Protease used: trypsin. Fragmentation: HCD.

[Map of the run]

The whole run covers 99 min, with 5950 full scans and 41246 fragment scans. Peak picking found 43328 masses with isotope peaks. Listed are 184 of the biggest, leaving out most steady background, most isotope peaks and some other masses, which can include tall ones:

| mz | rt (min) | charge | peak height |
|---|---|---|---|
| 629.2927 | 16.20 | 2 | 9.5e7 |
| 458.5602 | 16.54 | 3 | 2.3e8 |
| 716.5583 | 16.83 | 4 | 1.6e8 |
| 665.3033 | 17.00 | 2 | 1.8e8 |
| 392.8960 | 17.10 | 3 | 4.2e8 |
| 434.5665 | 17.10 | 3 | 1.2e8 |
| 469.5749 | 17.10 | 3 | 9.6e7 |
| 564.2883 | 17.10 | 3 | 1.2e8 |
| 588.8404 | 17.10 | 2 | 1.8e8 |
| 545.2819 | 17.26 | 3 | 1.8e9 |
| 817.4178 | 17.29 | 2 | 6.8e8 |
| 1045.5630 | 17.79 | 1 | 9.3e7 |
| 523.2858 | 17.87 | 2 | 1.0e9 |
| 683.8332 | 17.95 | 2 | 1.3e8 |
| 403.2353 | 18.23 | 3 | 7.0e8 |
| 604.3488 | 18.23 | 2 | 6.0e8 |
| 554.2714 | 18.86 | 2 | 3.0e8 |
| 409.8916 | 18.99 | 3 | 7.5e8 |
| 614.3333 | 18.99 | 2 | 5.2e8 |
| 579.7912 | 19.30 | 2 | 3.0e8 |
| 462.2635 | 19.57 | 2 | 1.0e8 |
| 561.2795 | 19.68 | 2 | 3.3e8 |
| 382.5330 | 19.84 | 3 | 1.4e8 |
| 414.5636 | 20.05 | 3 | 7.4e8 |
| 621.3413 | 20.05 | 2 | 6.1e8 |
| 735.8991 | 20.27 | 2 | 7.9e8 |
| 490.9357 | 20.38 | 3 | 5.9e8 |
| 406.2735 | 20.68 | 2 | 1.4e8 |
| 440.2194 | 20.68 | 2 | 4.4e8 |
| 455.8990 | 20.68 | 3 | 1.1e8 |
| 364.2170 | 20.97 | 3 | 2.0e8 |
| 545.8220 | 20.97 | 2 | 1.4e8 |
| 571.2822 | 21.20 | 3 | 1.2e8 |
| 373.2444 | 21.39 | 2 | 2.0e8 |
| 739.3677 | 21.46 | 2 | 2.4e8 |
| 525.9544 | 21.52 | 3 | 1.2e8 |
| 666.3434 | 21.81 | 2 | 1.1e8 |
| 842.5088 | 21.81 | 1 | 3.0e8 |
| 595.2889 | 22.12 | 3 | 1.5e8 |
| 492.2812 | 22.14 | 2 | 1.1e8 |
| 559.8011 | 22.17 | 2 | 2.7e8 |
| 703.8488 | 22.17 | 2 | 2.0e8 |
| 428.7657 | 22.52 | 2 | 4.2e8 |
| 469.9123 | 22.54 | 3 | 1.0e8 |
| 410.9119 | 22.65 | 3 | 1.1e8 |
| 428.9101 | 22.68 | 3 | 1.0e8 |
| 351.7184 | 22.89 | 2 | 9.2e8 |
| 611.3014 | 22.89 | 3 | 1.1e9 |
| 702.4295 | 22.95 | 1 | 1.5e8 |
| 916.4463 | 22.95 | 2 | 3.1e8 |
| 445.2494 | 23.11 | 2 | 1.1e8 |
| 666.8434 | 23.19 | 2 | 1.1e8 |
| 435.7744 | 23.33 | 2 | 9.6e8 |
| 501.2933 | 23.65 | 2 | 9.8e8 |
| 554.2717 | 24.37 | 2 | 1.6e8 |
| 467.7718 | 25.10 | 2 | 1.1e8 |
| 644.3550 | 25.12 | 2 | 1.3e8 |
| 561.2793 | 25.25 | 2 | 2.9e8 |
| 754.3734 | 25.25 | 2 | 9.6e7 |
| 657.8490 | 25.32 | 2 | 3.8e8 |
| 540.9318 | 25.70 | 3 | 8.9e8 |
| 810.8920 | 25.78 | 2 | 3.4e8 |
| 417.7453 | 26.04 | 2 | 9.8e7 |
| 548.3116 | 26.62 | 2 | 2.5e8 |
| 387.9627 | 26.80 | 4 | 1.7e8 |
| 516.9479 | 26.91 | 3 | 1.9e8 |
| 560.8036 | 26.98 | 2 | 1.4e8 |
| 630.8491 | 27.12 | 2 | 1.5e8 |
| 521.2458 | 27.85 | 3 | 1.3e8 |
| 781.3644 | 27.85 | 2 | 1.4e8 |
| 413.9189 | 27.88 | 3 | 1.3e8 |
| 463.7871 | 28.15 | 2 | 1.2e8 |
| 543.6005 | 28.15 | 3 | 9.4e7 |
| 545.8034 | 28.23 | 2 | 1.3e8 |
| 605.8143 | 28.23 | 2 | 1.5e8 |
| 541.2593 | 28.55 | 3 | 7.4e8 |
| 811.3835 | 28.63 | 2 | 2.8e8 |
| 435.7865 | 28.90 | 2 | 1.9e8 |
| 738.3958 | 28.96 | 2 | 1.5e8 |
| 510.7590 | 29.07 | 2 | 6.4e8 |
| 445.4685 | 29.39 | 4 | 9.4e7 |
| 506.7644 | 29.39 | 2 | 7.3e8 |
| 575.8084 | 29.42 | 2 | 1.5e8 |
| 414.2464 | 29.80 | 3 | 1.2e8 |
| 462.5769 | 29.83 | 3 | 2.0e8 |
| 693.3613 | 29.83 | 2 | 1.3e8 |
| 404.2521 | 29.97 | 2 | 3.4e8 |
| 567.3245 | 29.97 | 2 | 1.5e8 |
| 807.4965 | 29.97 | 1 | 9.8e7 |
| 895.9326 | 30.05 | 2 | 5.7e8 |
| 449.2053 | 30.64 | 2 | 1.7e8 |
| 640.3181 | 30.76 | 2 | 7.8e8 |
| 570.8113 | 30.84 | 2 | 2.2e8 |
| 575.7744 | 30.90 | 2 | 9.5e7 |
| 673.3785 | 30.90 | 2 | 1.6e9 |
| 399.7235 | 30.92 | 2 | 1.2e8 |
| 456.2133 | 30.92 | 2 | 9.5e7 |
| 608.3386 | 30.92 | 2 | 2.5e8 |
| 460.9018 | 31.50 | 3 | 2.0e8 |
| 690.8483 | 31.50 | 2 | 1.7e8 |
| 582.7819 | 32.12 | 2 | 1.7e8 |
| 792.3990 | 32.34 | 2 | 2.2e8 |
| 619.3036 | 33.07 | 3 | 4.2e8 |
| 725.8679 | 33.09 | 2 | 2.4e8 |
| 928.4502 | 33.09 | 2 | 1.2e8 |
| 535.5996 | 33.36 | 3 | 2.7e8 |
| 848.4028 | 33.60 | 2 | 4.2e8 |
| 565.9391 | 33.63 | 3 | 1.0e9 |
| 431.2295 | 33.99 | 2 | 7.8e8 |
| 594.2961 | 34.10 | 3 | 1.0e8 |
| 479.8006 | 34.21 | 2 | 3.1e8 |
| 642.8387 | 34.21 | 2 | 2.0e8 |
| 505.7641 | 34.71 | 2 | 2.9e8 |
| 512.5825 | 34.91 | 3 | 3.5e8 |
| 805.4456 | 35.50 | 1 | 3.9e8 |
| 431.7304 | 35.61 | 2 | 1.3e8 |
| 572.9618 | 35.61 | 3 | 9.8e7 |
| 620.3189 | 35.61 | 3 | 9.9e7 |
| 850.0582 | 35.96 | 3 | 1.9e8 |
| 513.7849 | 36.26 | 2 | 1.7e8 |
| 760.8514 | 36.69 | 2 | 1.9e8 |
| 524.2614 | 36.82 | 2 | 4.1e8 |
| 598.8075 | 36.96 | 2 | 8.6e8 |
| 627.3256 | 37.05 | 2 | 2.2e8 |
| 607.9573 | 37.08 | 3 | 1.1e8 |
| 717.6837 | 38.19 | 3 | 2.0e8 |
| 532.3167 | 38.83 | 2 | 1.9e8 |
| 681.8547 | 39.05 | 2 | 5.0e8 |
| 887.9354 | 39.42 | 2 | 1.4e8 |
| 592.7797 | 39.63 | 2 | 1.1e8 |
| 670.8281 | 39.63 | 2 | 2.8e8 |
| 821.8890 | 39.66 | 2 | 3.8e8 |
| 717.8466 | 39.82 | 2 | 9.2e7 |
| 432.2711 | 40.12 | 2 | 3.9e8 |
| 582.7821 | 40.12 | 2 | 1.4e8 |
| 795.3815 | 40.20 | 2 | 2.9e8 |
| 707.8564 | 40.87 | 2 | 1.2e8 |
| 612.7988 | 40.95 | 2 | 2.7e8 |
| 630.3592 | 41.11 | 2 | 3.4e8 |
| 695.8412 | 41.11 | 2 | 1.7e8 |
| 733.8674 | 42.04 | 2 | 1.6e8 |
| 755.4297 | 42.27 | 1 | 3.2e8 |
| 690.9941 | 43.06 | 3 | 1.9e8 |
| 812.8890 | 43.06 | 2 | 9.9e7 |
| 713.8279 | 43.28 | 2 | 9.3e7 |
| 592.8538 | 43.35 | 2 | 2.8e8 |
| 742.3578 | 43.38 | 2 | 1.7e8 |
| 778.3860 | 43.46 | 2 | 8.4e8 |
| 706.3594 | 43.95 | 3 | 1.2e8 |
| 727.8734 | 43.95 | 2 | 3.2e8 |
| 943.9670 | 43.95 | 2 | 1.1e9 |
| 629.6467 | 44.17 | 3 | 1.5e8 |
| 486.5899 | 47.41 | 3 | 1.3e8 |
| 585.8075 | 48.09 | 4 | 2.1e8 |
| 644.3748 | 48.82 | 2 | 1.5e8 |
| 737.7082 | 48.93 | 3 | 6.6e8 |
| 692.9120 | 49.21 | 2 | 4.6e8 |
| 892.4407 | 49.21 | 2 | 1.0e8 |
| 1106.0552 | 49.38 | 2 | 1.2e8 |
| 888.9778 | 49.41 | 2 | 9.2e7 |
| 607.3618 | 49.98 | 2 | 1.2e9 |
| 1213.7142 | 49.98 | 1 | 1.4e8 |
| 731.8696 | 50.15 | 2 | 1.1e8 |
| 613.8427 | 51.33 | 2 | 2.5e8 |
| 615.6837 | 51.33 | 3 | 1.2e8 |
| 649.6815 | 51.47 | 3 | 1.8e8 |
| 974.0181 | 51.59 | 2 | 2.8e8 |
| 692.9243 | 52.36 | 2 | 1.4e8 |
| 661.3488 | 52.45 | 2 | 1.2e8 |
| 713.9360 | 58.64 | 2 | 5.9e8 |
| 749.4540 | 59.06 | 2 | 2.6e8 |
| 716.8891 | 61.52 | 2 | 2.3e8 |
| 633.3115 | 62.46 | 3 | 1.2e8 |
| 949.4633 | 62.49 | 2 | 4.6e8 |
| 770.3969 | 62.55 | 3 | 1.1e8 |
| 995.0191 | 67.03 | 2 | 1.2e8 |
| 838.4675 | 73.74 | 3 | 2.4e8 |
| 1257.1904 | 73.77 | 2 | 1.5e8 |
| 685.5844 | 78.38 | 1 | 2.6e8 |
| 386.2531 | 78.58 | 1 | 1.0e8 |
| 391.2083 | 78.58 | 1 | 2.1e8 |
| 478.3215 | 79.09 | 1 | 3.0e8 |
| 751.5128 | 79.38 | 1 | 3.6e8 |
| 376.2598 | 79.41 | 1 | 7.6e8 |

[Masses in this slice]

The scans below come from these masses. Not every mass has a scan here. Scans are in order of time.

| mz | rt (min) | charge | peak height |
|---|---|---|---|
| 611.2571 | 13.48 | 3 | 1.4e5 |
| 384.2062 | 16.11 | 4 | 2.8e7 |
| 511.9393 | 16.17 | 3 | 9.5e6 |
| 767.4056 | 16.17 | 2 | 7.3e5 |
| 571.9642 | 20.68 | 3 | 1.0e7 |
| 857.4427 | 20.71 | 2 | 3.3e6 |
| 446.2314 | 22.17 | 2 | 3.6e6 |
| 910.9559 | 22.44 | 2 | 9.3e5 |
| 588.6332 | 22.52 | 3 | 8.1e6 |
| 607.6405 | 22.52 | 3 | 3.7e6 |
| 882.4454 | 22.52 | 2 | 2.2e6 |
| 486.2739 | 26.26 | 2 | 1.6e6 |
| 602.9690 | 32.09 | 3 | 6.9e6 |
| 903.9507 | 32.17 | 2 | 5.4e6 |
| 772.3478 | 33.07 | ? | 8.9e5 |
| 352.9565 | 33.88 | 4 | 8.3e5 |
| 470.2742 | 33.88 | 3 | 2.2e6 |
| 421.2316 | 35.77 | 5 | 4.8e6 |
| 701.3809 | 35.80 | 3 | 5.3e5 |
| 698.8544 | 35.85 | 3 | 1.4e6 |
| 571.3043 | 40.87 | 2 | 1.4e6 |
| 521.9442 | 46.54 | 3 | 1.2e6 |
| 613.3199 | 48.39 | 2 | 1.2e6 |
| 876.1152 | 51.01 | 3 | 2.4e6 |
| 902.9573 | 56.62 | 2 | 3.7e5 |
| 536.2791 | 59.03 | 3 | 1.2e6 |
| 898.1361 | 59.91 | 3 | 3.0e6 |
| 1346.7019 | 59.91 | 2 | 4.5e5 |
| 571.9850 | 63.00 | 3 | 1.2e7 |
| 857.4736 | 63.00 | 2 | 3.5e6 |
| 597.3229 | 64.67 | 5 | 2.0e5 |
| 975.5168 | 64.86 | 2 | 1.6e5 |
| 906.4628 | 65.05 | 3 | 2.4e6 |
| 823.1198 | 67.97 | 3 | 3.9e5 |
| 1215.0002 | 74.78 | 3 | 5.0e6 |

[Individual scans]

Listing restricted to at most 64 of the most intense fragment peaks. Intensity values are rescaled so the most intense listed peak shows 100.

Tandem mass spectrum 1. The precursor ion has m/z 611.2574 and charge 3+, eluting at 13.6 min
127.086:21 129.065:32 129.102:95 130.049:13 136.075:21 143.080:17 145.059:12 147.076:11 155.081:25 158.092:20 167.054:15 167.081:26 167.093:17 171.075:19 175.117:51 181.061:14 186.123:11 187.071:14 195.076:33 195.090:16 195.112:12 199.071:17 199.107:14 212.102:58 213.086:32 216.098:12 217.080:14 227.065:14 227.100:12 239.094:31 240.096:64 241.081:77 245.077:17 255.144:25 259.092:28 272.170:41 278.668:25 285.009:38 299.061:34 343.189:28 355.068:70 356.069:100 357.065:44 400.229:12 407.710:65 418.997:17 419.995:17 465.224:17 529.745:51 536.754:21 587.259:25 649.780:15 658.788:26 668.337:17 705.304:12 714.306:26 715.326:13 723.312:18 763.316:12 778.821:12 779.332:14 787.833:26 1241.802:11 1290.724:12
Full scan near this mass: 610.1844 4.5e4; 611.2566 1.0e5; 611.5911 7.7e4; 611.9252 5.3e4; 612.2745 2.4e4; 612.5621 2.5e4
Putative peptide: QEEEE(+14.02)DEDEERQPR (0.85)
Annotation:
mz,ion
158.092,y1-NH3
175.117,y1
240.096,b2-H2O
241.081,b2-NH3
255.144,y2-NH3
272.170,y2
278.668,y4^2
343.189,y5^2
400.229,y3
407.710,y6^2
465.224,y7^2
529.745,y8^2
587.259,y9^2
649.780,y10-H2O^2
658.788,y10^2
714.306,y11-H2O^2
723.312,y11^2
778.821,y12-H2O^2
787.833,y12^2

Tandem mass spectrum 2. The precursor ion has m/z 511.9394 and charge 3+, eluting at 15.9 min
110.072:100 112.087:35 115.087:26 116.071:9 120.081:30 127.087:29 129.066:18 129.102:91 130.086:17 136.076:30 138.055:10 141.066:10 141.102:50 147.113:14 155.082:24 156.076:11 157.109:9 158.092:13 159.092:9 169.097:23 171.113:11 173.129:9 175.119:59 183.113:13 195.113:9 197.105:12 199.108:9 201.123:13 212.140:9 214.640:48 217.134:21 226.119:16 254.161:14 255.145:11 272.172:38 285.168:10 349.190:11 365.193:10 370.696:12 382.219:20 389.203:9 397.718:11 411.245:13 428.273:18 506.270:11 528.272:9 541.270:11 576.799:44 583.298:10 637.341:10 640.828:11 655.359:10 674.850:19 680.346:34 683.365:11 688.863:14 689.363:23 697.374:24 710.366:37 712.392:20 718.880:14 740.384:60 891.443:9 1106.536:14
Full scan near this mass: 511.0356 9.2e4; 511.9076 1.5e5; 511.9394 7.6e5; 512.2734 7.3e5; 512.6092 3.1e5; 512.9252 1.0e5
Putative peptide: PAGRPFGGPPGDRPR (0.99)
Annotation:
mz,ion
112.087,imm(R-NH3)
120.081,imm(F)
127.087,internal GP-CO
129.066,internal AG
141.102,a2
155.082,internal GP
157.109,y1-H2O
158.092,y1-NH3
169.097,b2
175.119,y1
195.113,internal PP
214.640,y3^2
226.119,b3
254.161,y2-H2O
255.145,y2-NH3
272.172,y2
285.168,internal AGR
349.190,y6^2
365.193,b4-NH3
370.696,b8^2
382.219,b4
389.203,y7-NH3^2
397.718,y7^2
411.245,y3-NH3
428.273,y3
528.272,y10^2
576.799,y11^2
583.298,y5-NH3
674.850,y13-NH3^2
680.346,b14^2
683.365,b7
697.374,y6
710.366,y14-NH3^2
712.392,a8
718.880,y14^2
740.384,b8
891.443,y9-NH3
1106.536,b12

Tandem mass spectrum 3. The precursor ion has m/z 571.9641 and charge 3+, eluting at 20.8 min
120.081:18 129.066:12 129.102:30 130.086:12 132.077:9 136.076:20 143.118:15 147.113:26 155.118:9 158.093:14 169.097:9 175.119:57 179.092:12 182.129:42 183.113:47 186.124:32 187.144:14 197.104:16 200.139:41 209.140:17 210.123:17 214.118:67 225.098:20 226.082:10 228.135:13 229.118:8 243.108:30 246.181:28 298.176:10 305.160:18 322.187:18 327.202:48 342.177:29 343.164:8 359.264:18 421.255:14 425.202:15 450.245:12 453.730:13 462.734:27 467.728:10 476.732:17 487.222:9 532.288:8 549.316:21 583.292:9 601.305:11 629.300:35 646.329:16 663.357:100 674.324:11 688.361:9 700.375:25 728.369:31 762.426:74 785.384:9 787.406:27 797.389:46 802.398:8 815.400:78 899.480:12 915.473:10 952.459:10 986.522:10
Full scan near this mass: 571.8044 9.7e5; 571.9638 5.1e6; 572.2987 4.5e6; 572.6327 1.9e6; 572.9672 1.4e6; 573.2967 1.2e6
Putative peptide: TNDRAAVSHVNQVFR (0.99)
Annotation:
mz,ion
120.081,imm(F)
158.093,y1-NH3
175.119,y1
186.124,internal VN-CO
197.104,internal SH-CO
200.139,internal QV-CO
214.118,internal VN
225.098,internal SH
228.135,internal QV
243.108,internal NQ
305.160,y2-NH3
322.187,y2
342.177,internal VNQ
421.255,y3
450.245,y7^2
467.728,b9-H2O^2
476.732,b9^2
487.222,b4
532.288,y4-NH3
549.316,y4
583.292,b11^2
601.305,a6
629.300,b6
646.329,y5-NH3
663.357,y5
700.375,a7
728.369,b7
762.426,y6
787.406,a8
797.389,b8-H2O
815.400,b8
899.480,y7
952.459,b9
986.522,y8

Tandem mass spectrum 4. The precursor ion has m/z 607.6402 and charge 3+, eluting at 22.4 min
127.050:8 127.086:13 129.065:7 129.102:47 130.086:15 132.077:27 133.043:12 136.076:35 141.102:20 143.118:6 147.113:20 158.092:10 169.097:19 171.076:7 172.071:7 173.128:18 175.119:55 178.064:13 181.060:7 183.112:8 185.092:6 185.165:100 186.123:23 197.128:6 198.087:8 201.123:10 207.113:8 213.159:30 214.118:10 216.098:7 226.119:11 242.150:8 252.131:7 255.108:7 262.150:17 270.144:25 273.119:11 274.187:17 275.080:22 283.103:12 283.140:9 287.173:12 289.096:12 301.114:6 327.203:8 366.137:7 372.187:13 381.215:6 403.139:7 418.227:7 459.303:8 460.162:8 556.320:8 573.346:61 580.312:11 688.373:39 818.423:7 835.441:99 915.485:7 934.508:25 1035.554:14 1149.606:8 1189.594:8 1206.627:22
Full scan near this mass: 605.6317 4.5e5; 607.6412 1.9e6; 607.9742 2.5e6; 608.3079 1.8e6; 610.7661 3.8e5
Putative peptide: IVNC(+57.02)QGNTVFDNK(+57.02)VR (0.90)
Annotation:
mz,ion
133.043,imm(C(cam))
158.092,y1-NH3
172.071,internal GN
173.128,internal TV-CO
175.119,y1
183.112,internal TV-H2O
185.165,a2
186.123,internal VN-CO
198.087,internal NT-H2O
201.123,internal TV
213.159,b2
214.118,internal VN
216.098,internal NT
255.108,internal GNT-H2O
273.119,internal GNT
274.187,y2
275.080,internal NC(+57.02)
289.096,internal C(+57.02)Q
327.203,b3
372.187,internal GNTV
403.139,internal NC(+57.02)Q
418.227,y6^2
459.303,y3
460.162,internal NC(+57.02)QG
556.320,y4-NH3
573.346,y4
688.373,y5
835.441,y6
934.508,y7
1035.554,y8
1149.606,y9
1189.594,y10-NH3
1206.627,y10

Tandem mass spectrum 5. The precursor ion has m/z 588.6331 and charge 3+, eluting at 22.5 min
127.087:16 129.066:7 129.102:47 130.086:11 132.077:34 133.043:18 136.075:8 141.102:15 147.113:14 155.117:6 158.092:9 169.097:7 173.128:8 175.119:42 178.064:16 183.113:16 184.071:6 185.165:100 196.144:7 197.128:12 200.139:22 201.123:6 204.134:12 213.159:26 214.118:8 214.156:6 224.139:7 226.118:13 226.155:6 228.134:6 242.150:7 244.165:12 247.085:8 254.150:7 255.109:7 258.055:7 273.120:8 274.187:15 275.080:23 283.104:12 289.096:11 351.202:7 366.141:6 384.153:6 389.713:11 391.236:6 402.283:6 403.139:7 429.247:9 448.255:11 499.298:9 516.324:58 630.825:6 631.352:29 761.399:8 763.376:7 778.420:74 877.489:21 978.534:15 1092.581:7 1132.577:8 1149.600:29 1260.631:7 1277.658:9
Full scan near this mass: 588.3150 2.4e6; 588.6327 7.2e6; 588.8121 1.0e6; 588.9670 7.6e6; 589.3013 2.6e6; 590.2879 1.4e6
Relative to scan 4, this peptide measures about 57.02 Da lighter. The peaks in common include scan 4's b2, y1 and y2. Moved by the same mass, divided by the ion's charge: scan 4's y3 to 402.283, y4 to 516.324, y5 to 631.352, y6 to 778.420, y6^2 to 389.713.
Putative peptide: IVNC(+57.02)QGNTVFDNKVR (0.99)
Annotation:
mz,ion
133.043,imm(C(cam))
158.092,y1-NH3
173.128,internal TV-CO
175.119,y1
183.113,internal TV-H2O
185.165,a2
201.123,internal TV
213.159,b2
214.118,internal VN
247.085,internal NC(+57.02)-CO
255.109,internal GNT-H2O
273.120,internal GNT
274.187,y2
275.080,internal NC(+57.02)
289.096,internal C(+57.02)Q
389.713,y6^2
402.283,y3
403.139,internal NC(+57.02)Q
499.298,y4-NH3
516.324,y4
630.825,y11-NH3^2
631.352,y5
761.399,y6-NH3
778.420,y6
877.489,y7
978.534,y8
1092.581,y9
1132.577,y10-NH3
1149.600,y10
1260.631,y11-NH3
1277.658,y11

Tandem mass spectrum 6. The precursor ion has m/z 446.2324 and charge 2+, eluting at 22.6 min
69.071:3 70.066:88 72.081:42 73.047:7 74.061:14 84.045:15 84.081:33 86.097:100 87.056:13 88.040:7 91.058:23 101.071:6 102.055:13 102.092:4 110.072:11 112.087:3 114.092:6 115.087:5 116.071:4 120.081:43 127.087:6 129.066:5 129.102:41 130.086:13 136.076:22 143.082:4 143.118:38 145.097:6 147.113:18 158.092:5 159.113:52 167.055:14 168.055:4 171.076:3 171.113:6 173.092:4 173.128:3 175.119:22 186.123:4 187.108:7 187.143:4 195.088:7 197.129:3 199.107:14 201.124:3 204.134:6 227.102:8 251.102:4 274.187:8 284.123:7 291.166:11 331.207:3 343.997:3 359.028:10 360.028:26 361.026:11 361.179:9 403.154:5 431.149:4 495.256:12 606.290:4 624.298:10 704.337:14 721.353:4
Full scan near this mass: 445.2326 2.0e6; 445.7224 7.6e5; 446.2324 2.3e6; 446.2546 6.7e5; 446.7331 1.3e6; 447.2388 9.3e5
Putative peptide: GLPEGFSGK (0.99)
Annotation:
mz,ion
70.066,imm(P)
84.045,imm(E-H2O)
84.081,imm(K-NH3)
86.097,imm(L/I)
102.055,imm(E)
120.081,imm(F)
129.102,y1-H2O
130.086,y1-NH3
143.118,a2
147.113,y1
171.113,b2
186.123,y2-H2O
187.108,y2-NH3
199.107,internal PE-CO
204.134,y2
227.102,internal PE
284.123,internal PEG
291.166,y3
361.179,y7^2
495.256,y5
606.290,y6-H2O
624.298,y6
721.353,y7

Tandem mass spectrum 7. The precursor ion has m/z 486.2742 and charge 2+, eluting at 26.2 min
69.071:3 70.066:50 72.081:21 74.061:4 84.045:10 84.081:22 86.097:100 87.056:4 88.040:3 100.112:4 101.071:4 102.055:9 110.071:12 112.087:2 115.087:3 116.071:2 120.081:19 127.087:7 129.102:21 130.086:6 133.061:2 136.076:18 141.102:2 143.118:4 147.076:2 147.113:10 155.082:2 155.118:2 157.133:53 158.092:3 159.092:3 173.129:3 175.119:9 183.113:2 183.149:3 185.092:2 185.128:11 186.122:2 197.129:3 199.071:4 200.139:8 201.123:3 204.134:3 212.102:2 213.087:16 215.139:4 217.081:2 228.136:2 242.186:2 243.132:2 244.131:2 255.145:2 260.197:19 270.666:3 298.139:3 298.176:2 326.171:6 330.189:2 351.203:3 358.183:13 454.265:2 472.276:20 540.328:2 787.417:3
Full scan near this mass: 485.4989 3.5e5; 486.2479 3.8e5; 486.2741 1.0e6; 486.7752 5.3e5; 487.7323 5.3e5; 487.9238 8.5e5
Putative peptide: AIESVPDLK (0.95)
Annotation:
mz,ion
70.066,imm(P)
72.081,imm(V)
84.045,imm(E-H2O)
84.081,imm(K-NH3)
86.097,imm(L/I)
88.040,imm(D)
102.055,imm(E)
129.102,y1-H2O
130.086,y1-NH3
147.113,y1
157.133,a2
185.092,internal PD-CO
185.128,b2
197.129,internal VP
199.071,internal ES-H2O
213.087,internal PD
215.139,internal IE-CO
217.081,internal ES
242.186,y2-H2O
243.132,internal IE
260.197,y2
326.171,internal PDL
454.265,y4-H2O
472.276,y4
787.417,y7

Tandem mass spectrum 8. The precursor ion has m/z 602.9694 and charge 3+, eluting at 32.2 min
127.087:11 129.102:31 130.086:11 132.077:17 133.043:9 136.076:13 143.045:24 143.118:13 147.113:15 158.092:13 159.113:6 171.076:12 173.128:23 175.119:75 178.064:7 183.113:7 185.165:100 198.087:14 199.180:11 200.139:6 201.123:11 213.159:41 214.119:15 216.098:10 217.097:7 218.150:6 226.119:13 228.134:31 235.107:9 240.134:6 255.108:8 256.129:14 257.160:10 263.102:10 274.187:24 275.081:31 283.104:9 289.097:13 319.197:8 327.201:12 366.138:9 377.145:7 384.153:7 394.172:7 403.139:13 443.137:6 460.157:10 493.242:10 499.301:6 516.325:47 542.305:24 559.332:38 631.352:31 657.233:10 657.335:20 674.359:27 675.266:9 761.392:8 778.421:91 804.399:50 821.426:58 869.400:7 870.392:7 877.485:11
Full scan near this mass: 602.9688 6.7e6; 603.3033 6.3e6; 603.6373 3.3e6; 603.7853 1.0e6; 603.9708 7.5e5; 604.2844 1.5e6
Compared with scan 4, this peptide measures about 14.01 Da lighter. Recurring here: that scan's b2, b3, y1 and y2. Moved by the same mass: that scan's y4 to 559.332, y5 to 674.359, y6 to 821.426.
Putative peptide: IVNC(+57.02)QGNTVFDNK(+43.01)VR (0.90)
Annotation:
mz,ion
133.043,imm(C(cam))
158.092,y1-NH3
173.128,internal TV-CO
175.119,y1
183.113,internal TV-H2O
185.165,a2
198.087,internal NT-H2O
201.123,internal TV
213.159,b2
214.119,internal VN
216.098,internal NT
235.107,internal FD-CO
257.160,y2-NH3
263.102,internal FD
274.187,y2
275.081,internal NC(+57.02)
289.097,internal C(+57.02)Q
327.201,b3
377.145,internal FDN
403.139,internal NC(+57.02)Q
460.157,internal NC(+57.02)QG
542.305,y4-NH3
559.332,y4
657.335,y5-NH3
674.359,y5
804.399,y6-NH3
821.426,y6
869.400,b8-H2O

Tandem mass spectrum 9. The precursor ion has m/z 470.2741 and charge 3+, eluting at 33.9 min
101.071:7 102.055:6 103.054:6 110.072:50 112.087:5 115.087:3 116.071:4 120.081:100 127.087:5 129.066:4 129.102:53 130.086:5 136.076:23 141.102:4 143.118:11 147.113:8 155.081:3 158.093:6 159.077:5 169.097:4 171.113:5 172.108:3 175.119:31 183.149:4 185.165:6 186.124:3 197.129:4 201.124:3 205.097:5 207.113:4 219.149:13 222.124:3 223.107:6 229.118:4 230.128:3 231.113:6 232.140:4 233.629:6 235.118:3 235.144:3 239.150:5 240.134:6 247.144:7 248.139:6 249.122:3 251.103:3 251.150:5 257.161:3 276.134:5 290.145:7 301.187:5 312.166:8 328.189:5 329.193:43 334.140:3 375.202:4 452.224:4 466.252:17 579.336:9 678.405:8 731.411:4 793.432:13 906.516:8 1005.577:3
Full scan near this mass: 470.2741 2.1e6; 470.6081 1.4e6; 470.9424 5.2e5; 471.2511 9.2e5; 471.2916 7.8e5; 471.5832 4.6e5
Putative peptide: KQFVIDVLHPGR (0.95)
Annotation:
mz,ion
101.071,imm(Q)
110.072,imm(H)
112.087,imm(R-NH3)
120.081,b2-H2O^2
127.087,internal PG-CO
155.081,internal PG
158.093,y1-NH3
175.119,y1
201.124,internal ID-CO
219.149,internal FV-CO
229.118,internal ID
232.140,y2
233.629,y4^2
235.118,internal HP
239.150,b2-H2O
240.134,b2-NH3
247.144,internal FV
248.139,internal QF-CO
251.150,internal LH
257.161,b2
276.134,internal QF
312.166,y3-NH3
328.189,internal VID
329.193,y3
375.202,internal QFV
466.252,y4
579.336,y5
678.405,y6
731.411,b6
793.432,y7
906.516,y8
1005.577,y9

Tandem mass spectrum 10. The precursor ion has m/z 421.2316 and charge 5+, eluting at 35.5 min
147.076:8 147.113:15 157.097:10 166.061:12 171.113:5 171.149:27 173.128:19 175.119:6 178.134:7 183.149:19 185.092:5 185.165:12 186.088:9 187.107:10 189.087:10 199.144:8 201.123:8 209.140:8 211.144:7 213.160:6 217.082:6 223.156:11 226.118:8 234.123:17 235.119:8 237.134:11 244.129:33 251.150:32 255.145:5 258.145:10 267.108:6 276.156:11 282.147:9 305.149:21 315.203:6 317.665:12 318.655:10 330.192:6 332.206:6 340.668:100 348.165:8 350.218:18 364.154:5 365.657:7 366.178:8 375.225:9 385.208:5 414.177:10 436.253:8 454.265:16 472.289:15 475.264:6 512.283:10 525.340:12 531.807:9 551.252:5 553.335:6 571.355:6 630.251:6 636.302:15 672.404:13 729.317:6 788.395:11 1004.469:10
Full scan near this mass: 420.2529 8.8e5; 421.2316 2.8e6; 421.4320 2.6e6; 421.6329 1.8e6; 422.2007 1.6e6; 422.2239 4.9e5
Putative peptide: VVLHPIKDVPSEFEHVEK (0.90)
Annotation:
mz,ion
147.113,y1
171.149,a2
199.144,b2
258.145,y2-H2O
276.156,y2
375.225,y3
512.283,y4
788.395,y6
1004.469,y8

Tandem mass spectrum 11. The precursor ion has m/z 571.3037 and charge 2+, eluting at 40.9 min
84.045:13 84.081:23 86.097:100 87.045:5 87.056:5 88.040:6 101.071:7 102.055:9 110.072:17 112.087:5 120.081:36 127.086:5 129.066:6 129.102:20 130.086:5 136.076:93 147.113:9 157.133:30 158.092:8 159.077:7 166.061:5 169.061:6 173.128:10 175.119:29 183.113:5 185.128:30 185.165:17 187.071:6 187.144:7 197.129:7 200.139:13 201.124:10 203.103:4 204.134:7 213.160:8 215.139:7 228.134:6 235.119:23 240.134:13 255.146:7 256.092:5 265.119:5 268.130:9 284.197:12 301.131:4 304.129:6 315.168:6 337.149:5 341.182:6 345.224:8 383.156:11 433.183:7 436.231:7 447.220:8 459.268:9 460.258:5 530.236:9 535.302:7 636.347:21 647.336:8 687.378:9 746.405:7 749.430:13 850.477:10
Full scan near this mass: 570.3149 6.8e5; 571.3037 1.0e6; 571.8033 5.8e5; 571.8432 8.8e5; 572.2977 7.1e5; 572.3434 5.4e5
Putative peptide: AGYTLTVFNR (0.99)
Annotation:
mz,ion
86.097,imm(L/I)
87.056,imm(N)
101.071,a2
112.087,imm(R-NH3)
120.081,imm(F)
129.066,b2
136.076,imm(Y)
158.092,y1-NH3
173.128,internal TV-CO
175.119,y1
183.113,internal TV-H2O
187.144,internal TL-CO
197.129,internal TL-H2O
201.124,internal TV
215.139,internal TL
265.119,internal YT
436.231,y3
535.302,y4
636.347,y5
749.430,y6
850.477,y7
Further peaks fit a co-eluting peptide: AIVIVTVNEGK, 2+, precursor 571.84. Ions: y1 147.113, b2 185.128, y2 204.134, b3 284.197, y4 447.220, y6 647.336, y7 746.405

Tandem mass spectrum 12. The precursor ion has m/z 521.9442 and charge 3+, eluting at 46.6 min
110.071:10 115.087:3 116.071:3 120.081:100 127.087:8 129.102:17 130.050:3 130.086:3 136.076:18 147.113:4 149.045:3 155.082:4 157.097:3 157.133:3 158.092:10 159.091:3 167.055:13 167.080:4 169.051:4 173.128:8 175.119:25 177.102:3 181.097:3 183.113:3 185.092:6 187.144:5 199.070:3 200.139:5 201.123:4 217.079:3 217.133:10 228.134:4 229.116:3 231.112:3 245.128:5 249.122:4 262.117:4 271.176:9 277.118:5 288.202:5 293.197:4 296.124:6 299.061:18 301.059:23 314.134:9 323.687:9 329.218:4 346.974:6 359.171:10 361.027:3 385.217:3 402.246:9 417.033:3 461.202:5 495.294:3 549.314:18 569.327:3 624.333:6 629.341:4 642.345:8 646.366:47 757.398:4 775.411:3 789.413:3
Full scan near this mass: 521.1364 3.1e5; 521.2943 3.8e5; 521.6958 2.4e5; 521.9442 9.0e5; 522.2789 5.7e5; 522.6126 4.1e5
Putative peptide: KSLPSEFEPFNLR (0.99)
Annotation:
mz,ion
120.081,imm(F)
157.097,internal PS-CO
158.092,y1-NH3
167.080,internal PS-H2O
173.128,internal SL-CO
175.119,y1
183.113,internal SL-H2O
185.092,internal PS
199.070,internal SE-H2O
200.139,internal NL-CO
201.123,internal SL
217.079,internal SE
217.133,internal PF-CO
228.134,internal NL
245.128,internal PF
249.122,internal EF-CO
262.117,internal FN
271.176,y2-NH3
277.118,internal EF
288.202,y2
296.124,internal PSE-H2O
314.134,internal PSE
323.687,y5^2
329.218,b3
359.171,internal PFN
385.217,y3-NH3
402.246,y3
461.202,internal PSEF
495.294,b5-H2O
549.314,y4
624.333,b6-H2O
629.341,y5-NH3
642.345,b6
646.366,y5
757.398,y6-H2O
775.411,y6
789.413,b7

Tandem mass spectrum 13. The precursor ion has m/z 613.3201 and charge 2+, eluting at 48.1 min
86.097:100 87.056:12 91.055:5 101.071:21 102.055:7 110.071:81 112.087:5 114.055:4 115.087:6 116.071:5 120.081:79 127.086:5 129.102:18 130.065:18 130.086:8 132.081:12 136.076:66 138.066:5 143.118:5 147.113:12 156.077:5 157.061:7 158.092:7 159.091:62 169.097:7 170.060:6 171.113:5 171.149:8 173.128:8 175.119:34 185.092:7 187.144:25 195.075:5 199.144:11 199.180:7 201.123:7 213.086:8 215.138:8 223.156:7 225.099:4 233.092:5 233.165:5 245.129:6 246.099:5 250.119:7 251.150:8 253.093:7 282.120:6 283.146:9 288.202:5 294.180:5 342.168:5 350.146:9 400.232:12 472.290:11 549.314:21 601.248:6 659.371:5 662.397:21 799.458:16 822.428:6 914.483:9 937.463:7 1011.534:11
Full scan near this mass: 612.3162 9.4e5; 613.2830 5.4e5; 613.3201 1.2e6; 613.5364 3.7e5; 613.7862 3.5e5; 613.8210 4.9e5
Putative peptide: (+42.01)-ATPDHLFNLR (0.99)
Annotation:
mz,ion
86.097,imm(L/I)
87.056,imm(N)
110.071,imm(H)
112.087,imm(R-NH3)
114.055,b1
120.081,imm(F)
158.092,y1-NH3
175.119,y1
185.092,internal PD-CO
213.086,internal PD
223.156,internal HL-CO
225.099,internal DH-CO
251.150,internal HL
253.093,internal DH
288.202,y2
350.146,internal PDH
400.232,y6^2
549.314,y4
662.397,y5
799.458,y6
914.483,y7
1011.534,y8

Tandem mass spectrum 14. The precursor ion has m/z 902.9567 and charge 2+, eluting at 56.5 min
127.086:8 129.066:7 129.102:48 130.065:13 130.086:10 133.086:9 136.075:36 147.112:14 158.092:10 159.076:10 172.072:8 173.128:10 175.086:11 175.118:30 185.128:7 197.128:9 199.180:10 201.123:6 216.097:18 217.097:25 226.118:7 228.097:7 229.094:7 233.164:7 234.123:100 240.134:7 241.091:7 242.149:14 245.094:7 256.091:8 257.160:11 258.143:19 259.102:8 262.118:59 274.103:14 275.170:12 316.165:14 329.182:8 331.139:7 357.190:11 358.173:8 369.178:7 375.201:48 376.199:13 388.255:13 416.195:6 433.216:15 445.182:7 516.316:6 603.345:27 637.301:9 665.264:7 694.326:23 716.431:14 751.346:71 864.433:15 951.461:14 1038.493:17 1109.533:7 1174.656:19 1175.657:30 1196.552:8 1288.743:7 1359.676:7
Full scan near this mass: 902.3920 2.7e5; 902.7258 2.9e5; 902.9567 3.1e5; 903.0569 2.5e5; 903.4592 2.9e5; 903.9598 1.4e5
Putative peptide: NFLAGEEDNVISQIQK (0.99)
Annotation:
mz,ion
129.102,y1-H2O
130.086,y1-NH3
147.112,y1
234.123,a2
242.149,internal LAG
245.094,b2-NH3
257.160,y2-H2O
258.143,y2-NH3
262.118,b2
275.170,y2
329.182,internal ISQ
357.190,b3-H2O
358.173,b3-NH3
375.201,b3
388.255,y3
516.316,y4
603.345,y5
716.431,y6
1359.676,y12

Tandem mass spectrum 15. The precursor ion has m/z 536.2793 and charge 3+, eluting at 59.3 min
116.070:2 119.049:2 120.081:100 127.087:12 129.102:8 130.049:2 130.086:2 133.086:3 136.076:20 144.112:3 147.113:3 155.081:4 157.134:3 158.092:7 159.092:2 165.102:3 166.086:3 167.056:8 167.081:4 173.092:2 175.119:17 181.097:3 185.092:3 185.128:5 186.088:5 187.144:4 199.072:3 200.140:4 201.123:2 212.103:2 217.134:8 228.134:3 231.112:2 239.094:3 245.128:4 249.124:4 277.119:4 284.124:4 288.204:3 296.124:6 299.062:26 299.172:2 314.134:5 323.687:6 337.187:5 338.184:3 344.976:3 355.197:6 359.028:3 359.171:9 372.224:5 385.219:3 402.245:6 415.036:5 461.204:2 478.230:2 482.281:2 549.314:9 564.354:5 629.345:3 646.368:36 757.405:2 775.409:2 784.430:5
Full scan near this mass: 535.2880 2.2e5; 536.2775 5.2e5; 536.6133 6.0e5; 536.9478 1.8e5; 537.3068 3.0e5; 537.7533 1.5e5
Relative to scan 12, the neutral mass is about 43.01 Da heavier. The peaks in common include scan 12's y1, y2, y3, y4, y5, y5^2 and y6. Moved by the same mass: that scan's b3 to 372.224.
Putative peptide: K(+43.01)SLPSEFEPFNLR (0.80) / (+43.01)-KSLPSEFEPFNLR (0.10)
The fragments leave the site open.
Annotation, assuming the first:
mz,ion
120.081,imm(F)
144.112,a1
158.092,y1-NH3
167.081,internal PS-H2O
175.119,y1
185.092,internal PS
200.140,internal NL-CO
201.123,internal SL
217.134,internal PF-CO
228.134,internal NL
245.128,internal PF
249.124,internal EF-CO
277.119,internal EF
288.204,y2
296.124,internal PSE-H2O
314.134,internal PSE
323.687,y5^2
355.197,b3-NH3
359.171,internal PFN
372.224,b3
385.219,y3-NH3
402.245,y3
461.204,internal PSEF
549.314,y4
629.345,y5-NH3
646.368,y5
757.405,y6-H2O
775.409,y6

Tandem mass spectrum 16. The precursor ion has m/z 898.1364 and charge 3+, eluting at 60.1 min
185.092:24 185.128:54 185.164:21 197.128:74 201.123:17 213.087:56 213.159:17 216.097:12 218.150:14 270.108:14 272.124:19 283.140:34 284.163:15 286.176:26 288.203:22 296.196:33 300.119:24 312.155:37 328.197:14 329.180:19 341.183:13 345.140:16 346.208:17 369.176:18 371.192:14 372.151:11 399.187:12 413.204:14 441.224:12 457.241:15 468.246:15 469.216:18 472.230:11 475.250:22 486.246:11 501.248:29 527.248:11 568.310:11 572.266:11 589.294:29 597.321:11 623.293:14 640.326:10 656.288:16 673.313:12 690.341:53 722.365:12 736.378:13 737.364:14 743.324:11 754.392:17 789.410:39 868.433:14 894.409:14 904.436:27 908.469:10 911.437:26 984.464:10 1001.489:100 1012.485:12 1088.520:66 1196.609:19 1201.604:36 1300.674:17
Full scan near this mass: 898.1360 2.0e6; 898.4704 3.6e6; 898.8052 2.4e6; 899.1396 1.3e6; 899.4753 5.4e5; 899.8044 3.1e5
Putative peptide: IATPANWK(+43.01)VGDPVVISPDVTNEQAK (0.90)
Annotation:
mz,ion
185.092,internal SP
185.128,b2
185.164,internal VI-CO
197.128,internal PV
201.123,y2-NH3
213.087,internal DP
213.159,internal VI
216.097,internal TN
218.150,y2
270.108,internal GDP
272.124,internal VGD
283.140,internal PAN
286.176,b3
296.196,internal PVV
300.119,internal SPD
312.155,internal DPV
328.197,y3-H2O
329.180,y3-NH3
341.183,internal ATPA
345.140,internal TNE
346.208,y3
369.176,internal VGDP
372.151,internal NEQ
399.187,internal SPDV
413.204,internal ISPD
457.241,y4-H2O
469.216,internal PANW
472.230,internal NWK(+43.01)
475.250,y4
501.248,y9^2
527.248,internal PDVTN
568.310,b6
572.266,y5-NH3
589.294,y5
656.288,internal PDVTNE
673.313,y6-NH3
690.341,y6
736.378,b7-H2O
737.364,b7-NH3
754.392,b7
789.410,y7
904.436,y8
908.469,b8-NH3
984.464,y9-NH3
1001.489,y9
1088.520,y10
1196.609,b11
1201.604,y11
1300.674,y12

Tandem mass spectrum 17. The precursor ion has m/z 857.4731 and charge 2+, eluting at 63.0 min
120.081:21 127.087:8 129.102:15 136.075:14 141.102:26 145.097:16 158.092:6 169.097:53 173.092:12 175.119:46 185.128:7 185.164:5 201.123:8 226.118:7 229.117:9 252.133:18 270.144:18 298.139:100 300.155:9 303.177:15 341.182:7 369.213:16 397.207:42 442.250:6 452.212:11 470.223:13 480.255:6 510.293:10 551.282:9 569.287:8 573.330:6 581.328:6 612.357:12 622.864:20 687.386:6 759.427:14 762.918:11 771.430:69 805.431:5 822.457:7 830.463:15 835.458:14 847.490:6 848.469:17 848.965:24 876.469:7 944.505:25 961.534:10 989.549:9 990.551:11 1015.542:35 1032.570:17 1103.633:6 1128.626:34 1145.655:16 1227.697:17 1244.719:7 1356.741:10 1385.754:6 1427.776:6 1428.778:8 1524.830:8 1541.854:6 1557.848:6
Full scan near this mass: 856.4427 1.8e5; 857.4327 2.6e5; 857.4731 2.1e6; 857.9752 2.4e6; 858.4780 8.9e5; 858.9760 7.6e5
Putative peptide: ATPAEVLANAFGLRQR (0.99)
Annotation:
mz,ion
120.081,imm(F)
141.102,internal PA-CO
145.097,a2
158.092,y1-NH3
169.097,internal PA
173.092,b2
175.119,y1
185.128,internal LA
201.123,internal EV-CO
229.117,internal EV
252.133,b3-H2O
270.144,b3
298.139,internal PAE
300.155,internal AEV
303.177,y2
341.182,b4
397.207,internal PAEV
442.250,y3-NH3
452.212,b5-H2O
470.223,b5
510.293,internal PAEVL
551.282,b6-H2O
569.287,b6
573.330,y10^2
581.328,internal PAEVLA
612.357,y5-NH3
622.864,y11^2
687.386,y12^2
759.427,y6-NH3
762.918,y14-NH3^2
771.430,y14^2
830.463,y7-NH3
847.490,y7
848.469,precursor-H2O^2
848.965,precursor-NH3^2
944.505,y8-NH3
961.534,y8
1015.542,y9-NH3
1032.570,y9
1128.626,y10-NH3
1145.655,y10
1227.697,y11-NH3
1244.719,y11
1356.741,y12-NH3
1427.776,y13-NH3
1428.778,y13-NH3 13C
1524.830,y14-NH3
1541.854,y14

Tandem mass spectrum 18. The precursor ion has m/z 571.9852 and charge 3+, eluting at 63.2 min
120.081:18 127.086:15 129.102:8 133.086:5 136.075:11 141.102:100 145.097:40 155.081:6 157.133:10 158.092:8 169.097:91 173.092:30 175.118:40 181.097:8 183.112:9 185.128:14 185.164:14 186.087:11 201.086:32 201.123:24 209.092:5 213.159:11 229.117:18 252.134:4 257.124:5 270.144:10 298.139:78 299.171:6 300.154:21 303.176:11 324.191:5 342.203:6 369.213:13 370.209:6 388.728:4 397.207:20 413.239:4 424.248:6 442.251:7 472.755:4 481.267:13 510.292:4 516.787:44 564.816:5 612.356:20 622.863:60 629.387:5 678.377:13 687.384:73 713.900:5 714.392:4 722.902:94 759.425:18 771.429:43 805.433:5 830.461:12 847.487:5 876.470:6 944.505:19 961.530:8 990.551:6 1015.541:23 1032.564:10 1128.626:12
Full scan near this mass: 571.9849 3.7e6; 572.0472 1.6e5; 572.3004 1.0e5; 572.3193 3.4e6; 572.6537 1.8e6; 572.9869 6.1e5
Same neutral mass as scan 17, at another charge and at about the same time. Shared peaks include scan 17's y1, y2, y7, y8, y9, y11^2, y12^2 and y14^2.
Putative peptide: ATPAEVLANAFGLRQR (0.99)
Annotation:
mz,ion
120.081,imm(F)
141.102,internal PA-CO
145.097,a2
155.081,b2-H2O
157.133,internal LA-CO
158.092,y1-NH3
169.097,internal PA
173.092,b2
175.118,y1
185.128,internal LA
185.164,internal VL-CO
186.087,internal AN
201.086,internal AE
201.123,internal EV-CO
213.159,internal VL
229.117,internal EV
252.134,b3-H2O
257.124,internal ANA
270.144,b3
298.139,internal PAE
299.171,internal LAN
300.154,internal AEV
303.176,y2
324.191,internal EVL-H2O
342.203,internal EVL
370.209,internal LANA
388.728,y6^2
397.207,internal PAEV
413.239,internal AEVL
424.248,y7^2
442.251,y3-NH3
472.755,y8-NH3^2
481.267,y8^2
510.292,internal PAEVL
516.787,y9^2
564.816,y10-NH3^2
612.356,y5-NH3
622.863,y11^2
629.387,y5
678.377,y12-H2O^2
687.384,y12^2
713.900,y13-H2O^2
714.392,y13-NH3^2
722.902,y13^2
759.425,y6-NH3
771.429,y14^2
830.461,y7-NH3
847.487,y7
944.505,y8-NH3
961.530,y8
1015.541,y9-NH3
1032.564,y9
1128.626,y10-NH3

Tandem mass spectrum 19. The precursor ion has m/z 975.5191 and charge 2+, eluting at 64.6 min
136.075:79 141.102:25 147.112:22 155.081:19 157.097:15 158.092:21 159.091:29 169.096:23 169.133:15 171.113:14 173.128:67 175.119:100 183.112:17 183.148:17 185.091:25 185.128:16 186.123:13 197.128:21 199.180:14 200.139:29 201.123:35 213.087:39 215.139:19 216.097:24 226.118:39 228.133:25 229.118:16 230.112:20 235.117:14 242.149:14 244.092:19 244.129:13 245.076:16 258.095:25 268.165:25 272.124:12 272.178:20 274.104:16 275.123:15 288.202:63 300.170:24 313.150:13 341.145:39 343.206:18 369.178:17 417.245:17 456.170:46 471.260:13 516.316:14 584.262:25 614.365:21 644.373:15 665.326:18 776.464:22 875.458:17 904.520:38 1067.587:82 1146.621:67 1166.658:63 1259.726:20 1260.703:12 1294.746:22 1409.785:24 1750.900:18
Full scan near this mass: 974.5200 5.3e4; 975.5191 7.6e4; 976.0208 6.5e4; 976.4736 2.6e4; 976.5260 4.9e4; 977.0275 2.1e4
Putative peptide: SIPDQDKVYQFIVEIR (0.99)
Annotation:
mz,ion
136.075,imm(Y)
158.092,y1-NH3
173.128,a2
175.119,y1
183.112,b2-H2O
201.123,b2
288.202,y2
341.145,internal PDQ
417.245,y3
456.170,internal PDQD
516.316,y4
584.262,internal PDQDK
776.464,y6
875.458,y14^2
904.520,y7
1067.587,y8
1166.658,y9
1294.746,y10
1409.785,y11

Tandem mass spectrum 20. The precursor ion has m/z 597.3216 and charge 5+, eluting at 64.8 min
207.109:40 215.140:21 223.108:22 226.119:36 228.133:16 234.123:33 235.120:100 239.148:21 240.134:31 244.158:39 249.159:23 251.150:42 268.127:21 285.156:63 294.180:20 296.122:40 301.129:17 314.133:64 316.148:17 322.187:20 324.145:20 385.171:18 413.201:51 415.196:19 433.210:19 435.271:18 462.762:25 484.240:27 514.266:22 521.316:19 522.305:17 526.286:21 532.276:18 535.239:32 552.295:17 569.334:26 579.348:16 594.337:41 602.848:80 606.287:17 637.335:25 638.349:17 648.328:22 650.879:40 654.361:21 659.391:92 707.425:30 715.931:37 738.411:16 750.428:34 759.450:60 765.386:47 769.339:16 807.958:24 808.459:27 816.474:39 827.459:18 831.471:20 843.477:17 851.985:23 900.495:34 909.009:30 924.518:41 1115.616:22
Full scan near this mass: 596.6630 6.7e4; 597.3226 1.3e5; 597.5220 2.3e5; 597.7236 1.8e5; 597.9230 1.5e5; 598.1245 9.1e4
Putative peptide: NGIYAPHWNINANSLLYVIRGEGRVR (0.90)
Annotation:
mz,ion
244.158,y4^2
268.127,b3-NH3
285.156,b3
521.316,y9^2
535.239,internal PHWN
594.337,y10-NH3^2
602.848,y10^2
648.328,internal PHWNI
650.879,y11-NH3^2
659.391,y11^2
707.425,y12-NH3^2
715.931,y12^2
759.450,y13^2
807.958,y14-NH3^2
808.459,y14-NH3^2 13C
816.474,y14^2
843.477,y15-NH3^2
851.985,y15^2
900.495,y16-NH3^2
909.009,y16^2
1115.616,y19^2

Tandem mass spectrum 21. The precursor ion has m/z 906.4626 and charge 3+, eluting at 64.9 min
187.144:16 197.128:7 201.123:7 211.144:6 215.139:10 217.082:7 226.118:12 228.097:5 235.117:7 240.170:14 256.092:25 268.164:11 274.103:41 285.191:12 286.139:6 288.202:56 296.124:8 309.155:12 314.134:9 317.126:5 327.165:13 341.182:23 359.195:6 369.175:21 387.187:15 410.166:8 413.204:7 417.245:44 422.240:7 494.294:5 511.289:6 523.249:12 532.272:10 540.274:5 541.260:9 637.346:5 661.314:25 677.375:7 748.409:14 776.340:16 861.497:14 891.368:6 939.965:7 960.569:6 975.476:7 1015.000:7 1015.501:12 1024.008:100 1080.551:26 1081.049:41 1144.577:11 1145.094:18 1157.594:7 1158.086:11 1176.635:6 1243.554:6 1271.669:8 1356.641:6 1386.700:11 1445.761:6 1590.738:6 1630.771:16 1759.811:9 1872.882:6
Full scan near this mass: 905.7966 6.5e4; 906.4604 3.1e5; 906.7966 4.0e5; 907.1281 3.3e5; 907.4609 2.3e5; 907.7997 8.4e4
Putative peptide: GDTIK(+57.02)LPAGTIGYLVNRDDEEDLR (0.35)
Annotation:
mz,ion
226.118,internal PAG
256.092,b3-H2O
274.103,b3
288.202,y2
327.165,internal PAGT
369.175,b4-H2O
387.187,b4
532.272,y4
661.314,y5
776.340,y6
891.368,y7
1157.594,y20-NH3^2
1158.086,b21^2
1243.554,y10-NH3
1356.641,y11-NH3

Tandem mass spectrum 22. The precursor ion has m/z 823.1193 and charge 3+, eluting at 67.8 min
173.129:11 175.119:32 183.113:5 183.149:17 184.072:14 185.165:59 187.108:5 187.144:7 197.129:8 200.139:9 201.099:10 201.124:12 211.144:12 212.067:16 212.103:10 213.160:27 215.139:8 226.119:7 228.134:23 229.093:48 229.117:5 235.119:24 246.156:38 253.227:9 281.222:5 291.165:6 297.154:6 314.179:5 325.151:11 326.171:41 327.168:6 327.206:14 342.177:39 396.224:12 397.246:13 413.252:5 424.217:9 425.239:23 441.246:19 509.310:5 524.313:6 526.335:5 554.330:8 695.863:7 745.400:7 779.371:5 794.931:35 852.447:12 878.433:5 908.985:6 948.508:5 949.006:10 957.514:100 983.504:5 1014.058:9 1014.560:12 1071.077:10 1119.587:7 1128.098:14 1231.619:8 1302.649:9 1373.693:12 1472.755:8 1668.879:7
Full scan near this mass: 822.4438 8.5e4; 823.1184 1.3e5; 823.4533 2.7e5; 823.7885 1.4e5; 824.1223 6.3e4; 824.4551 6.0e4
Putative peptide: VINNLPLDVVAATFNLQRNEAR (0.99)
Annotation:
mz,ion
175.119,y1
183.149,internal LP-CO
185.165,a2
200.139,internal IN-CO
201.099,internal NN-CO
201.124,internal LD-CO
211.144,internal LP
213.160,b2
228.134,internal IN
229.093,internal NN
229.117,internal LD
246.156,y2
326.171,internal PLD
327.206,b3
342.177,internal INN
413.252,a4
424.217,b4-NH3
425.239,internal PLDV
441.246,b4
526.335,a5
554.330,b5
695.863,y12^2
745.400,y13^2
794.931,y14^2
852.447,y15^2
908.985,y16^2
948.508,y17-H2O^2
949.006,y17-NH3^2
957.514,y17^2
983.504,y8-NH3
1014.058,y18^2
1014.560,y18^2 13C
1071.077,y19^2
1119.587,y20-NH3^2
1128.098,y20^2
1231.619,y10-NH3
1302.649,y11-NH3
1373.693,y12-NH3
1472.755,y13-NH3

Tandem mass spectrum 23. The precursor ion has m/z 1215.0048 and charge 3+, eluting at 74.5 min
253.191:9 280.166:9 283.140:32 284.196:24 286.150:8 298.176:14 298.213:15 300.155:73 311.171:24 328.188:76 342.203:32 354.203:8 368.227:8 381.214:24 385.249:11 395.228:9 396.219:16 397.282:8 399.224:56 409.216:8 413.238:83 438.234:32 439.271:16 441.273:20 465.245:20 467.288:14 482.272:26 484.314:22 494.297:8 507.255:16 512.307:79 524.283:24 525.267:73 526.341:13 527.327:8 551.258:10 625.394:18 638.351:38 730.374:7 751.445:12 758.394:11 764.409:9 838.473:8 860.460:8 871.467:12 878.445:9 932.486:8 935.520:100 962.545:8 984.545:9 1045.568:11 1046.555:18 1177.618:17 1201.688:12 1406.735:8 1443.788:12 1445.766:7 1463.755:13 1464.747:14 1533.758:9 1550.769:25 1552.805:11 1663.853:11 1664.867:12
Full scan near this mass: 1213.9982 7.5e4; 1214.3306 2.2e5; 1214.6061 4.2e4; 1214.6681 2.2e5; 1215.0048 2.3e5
Putative peptide: VLDLALPVNRPGQLQSFLLSGSQNQQSILSGFSK picked at isotope +1 (0.70) / VLDLALPVNRPGQLQSFLLSGSQN(+0.98)QQSILSGFSK (0.05)
Deamidation and a 13C precursor both add about 1 Da.
Annotation, assuming the first:
mz,ion
283.140,internal PGQ
298.213,internal LAL
300.155,internal DLA
311.171,y6-NH3^2
328.188,b3
342.203,internal LDL
381.214,y3
413.238,internal LDLA
438.234,y4
441.273,b4
484.314,a5
494.297,b5-H2O
507.255,y5-H2O
512.307,b5
524.283,internal PGQLQ
525.267,y5
625.394,b6
638.351,y6
751.445,y7
838.473,y8
1550.769,y15-NH3
1663.853,y16-NH3
1664.867,y16-NH3 13C

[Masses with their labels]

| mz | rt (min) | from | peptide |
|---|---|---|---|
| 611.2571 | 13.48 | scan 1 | QEEEE(+14.02)DEDEERQPR |
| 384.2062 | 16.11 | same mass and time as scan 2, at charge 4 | PAGRPFGGPPGDRPR |
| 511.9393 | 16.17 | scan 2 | PAGRPFGGPPGDRPR |
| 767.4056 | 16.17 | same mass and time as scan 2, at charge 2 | PAGRPFGGPPGDRPR |
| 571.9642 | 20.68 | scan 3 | TNDRAAVSHVNQVFR |
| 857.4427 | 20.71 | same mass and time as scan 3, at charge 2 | TNDRAAVSHVNQVFR |
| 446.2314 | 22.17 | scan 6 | GLPEGFSGK |
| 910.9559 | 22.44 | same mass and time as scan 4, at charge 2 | IVNC(+57.02)QGNTVFDNK(+57.02)VR |
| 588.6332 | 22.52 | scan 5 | IVNC(+57.02)QGNTVFDNKVR |
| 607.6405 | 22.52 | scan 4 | IVNC(+57.02)QGNTVFDNK(+57.02)VR |
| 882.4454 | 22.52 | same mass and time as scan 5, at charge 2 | IVNC(+57.02)QGNTVFDNKVR |
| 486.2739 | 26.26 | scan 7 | AIESVPDLK |
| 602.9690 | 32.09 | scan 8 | IVNC(+57.02)QGNTVFDNK(+43.01)VR |
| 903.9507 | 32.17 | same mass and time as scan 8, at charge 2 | IVNC(+57.02)QGNTVFDNK(+43.01)VR |
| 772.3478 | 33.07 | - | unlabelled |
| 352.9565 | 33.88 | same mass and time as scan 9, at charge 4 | KQFVIDVLHPGR |
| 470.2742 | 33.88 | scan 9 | KQFVIDVLHPGR |
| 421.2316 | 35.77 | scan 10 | VVLHPIKDVPSEFEHVEK |
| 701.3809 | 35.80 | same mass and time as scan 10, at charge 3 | VVLHPIKDVPSEFEHVEK |
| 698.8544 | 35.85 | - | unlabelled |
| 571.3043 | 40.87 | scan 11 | AGYTLTVFNR |
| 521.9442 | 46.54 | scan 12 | KSLPSEFEPFNLR |
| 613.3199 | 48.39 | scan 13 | (+42.01)-ATPDHLFNLR |
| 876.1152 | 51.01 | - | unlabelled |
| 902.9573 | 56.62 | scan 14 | NFLAGEEDNVISQIQK |
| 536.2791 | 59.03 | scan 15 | K(+43.01)SLPSEFEPFNLR (site uncertain) |
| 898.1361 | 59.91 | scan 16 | IATPANWK(+43.01)VGDPVVISPDVTNEQAK |
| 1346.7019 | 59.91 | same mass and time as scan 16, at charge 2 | IATPANWK(+43.01)VGDPVVISPDVTNEQAK |
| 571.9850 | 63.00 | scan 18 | ATPAEVLANAFGLRQR |
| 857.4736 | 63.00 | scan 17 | ATPAEVLANAFGLRQR |
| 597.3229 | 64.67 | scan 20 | NGIYAPHWNINANSLLYVIRGEGRVR |
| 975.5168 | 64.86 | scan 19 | SIPDQDKVYQFIVEIR |
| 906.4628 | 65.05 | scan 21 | GDTIK(+57.02)LPAGTIGYLVNRDDEEDLR (only a guess) |
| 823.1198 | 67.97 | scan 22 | VINNLPLDVVAATFNLQRNEAR |
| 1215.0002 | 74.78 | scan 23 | VLDLALPVNRPGQLQSFLLSGSQNQQSILSGFSK picked at isotope +1 (uncertain) |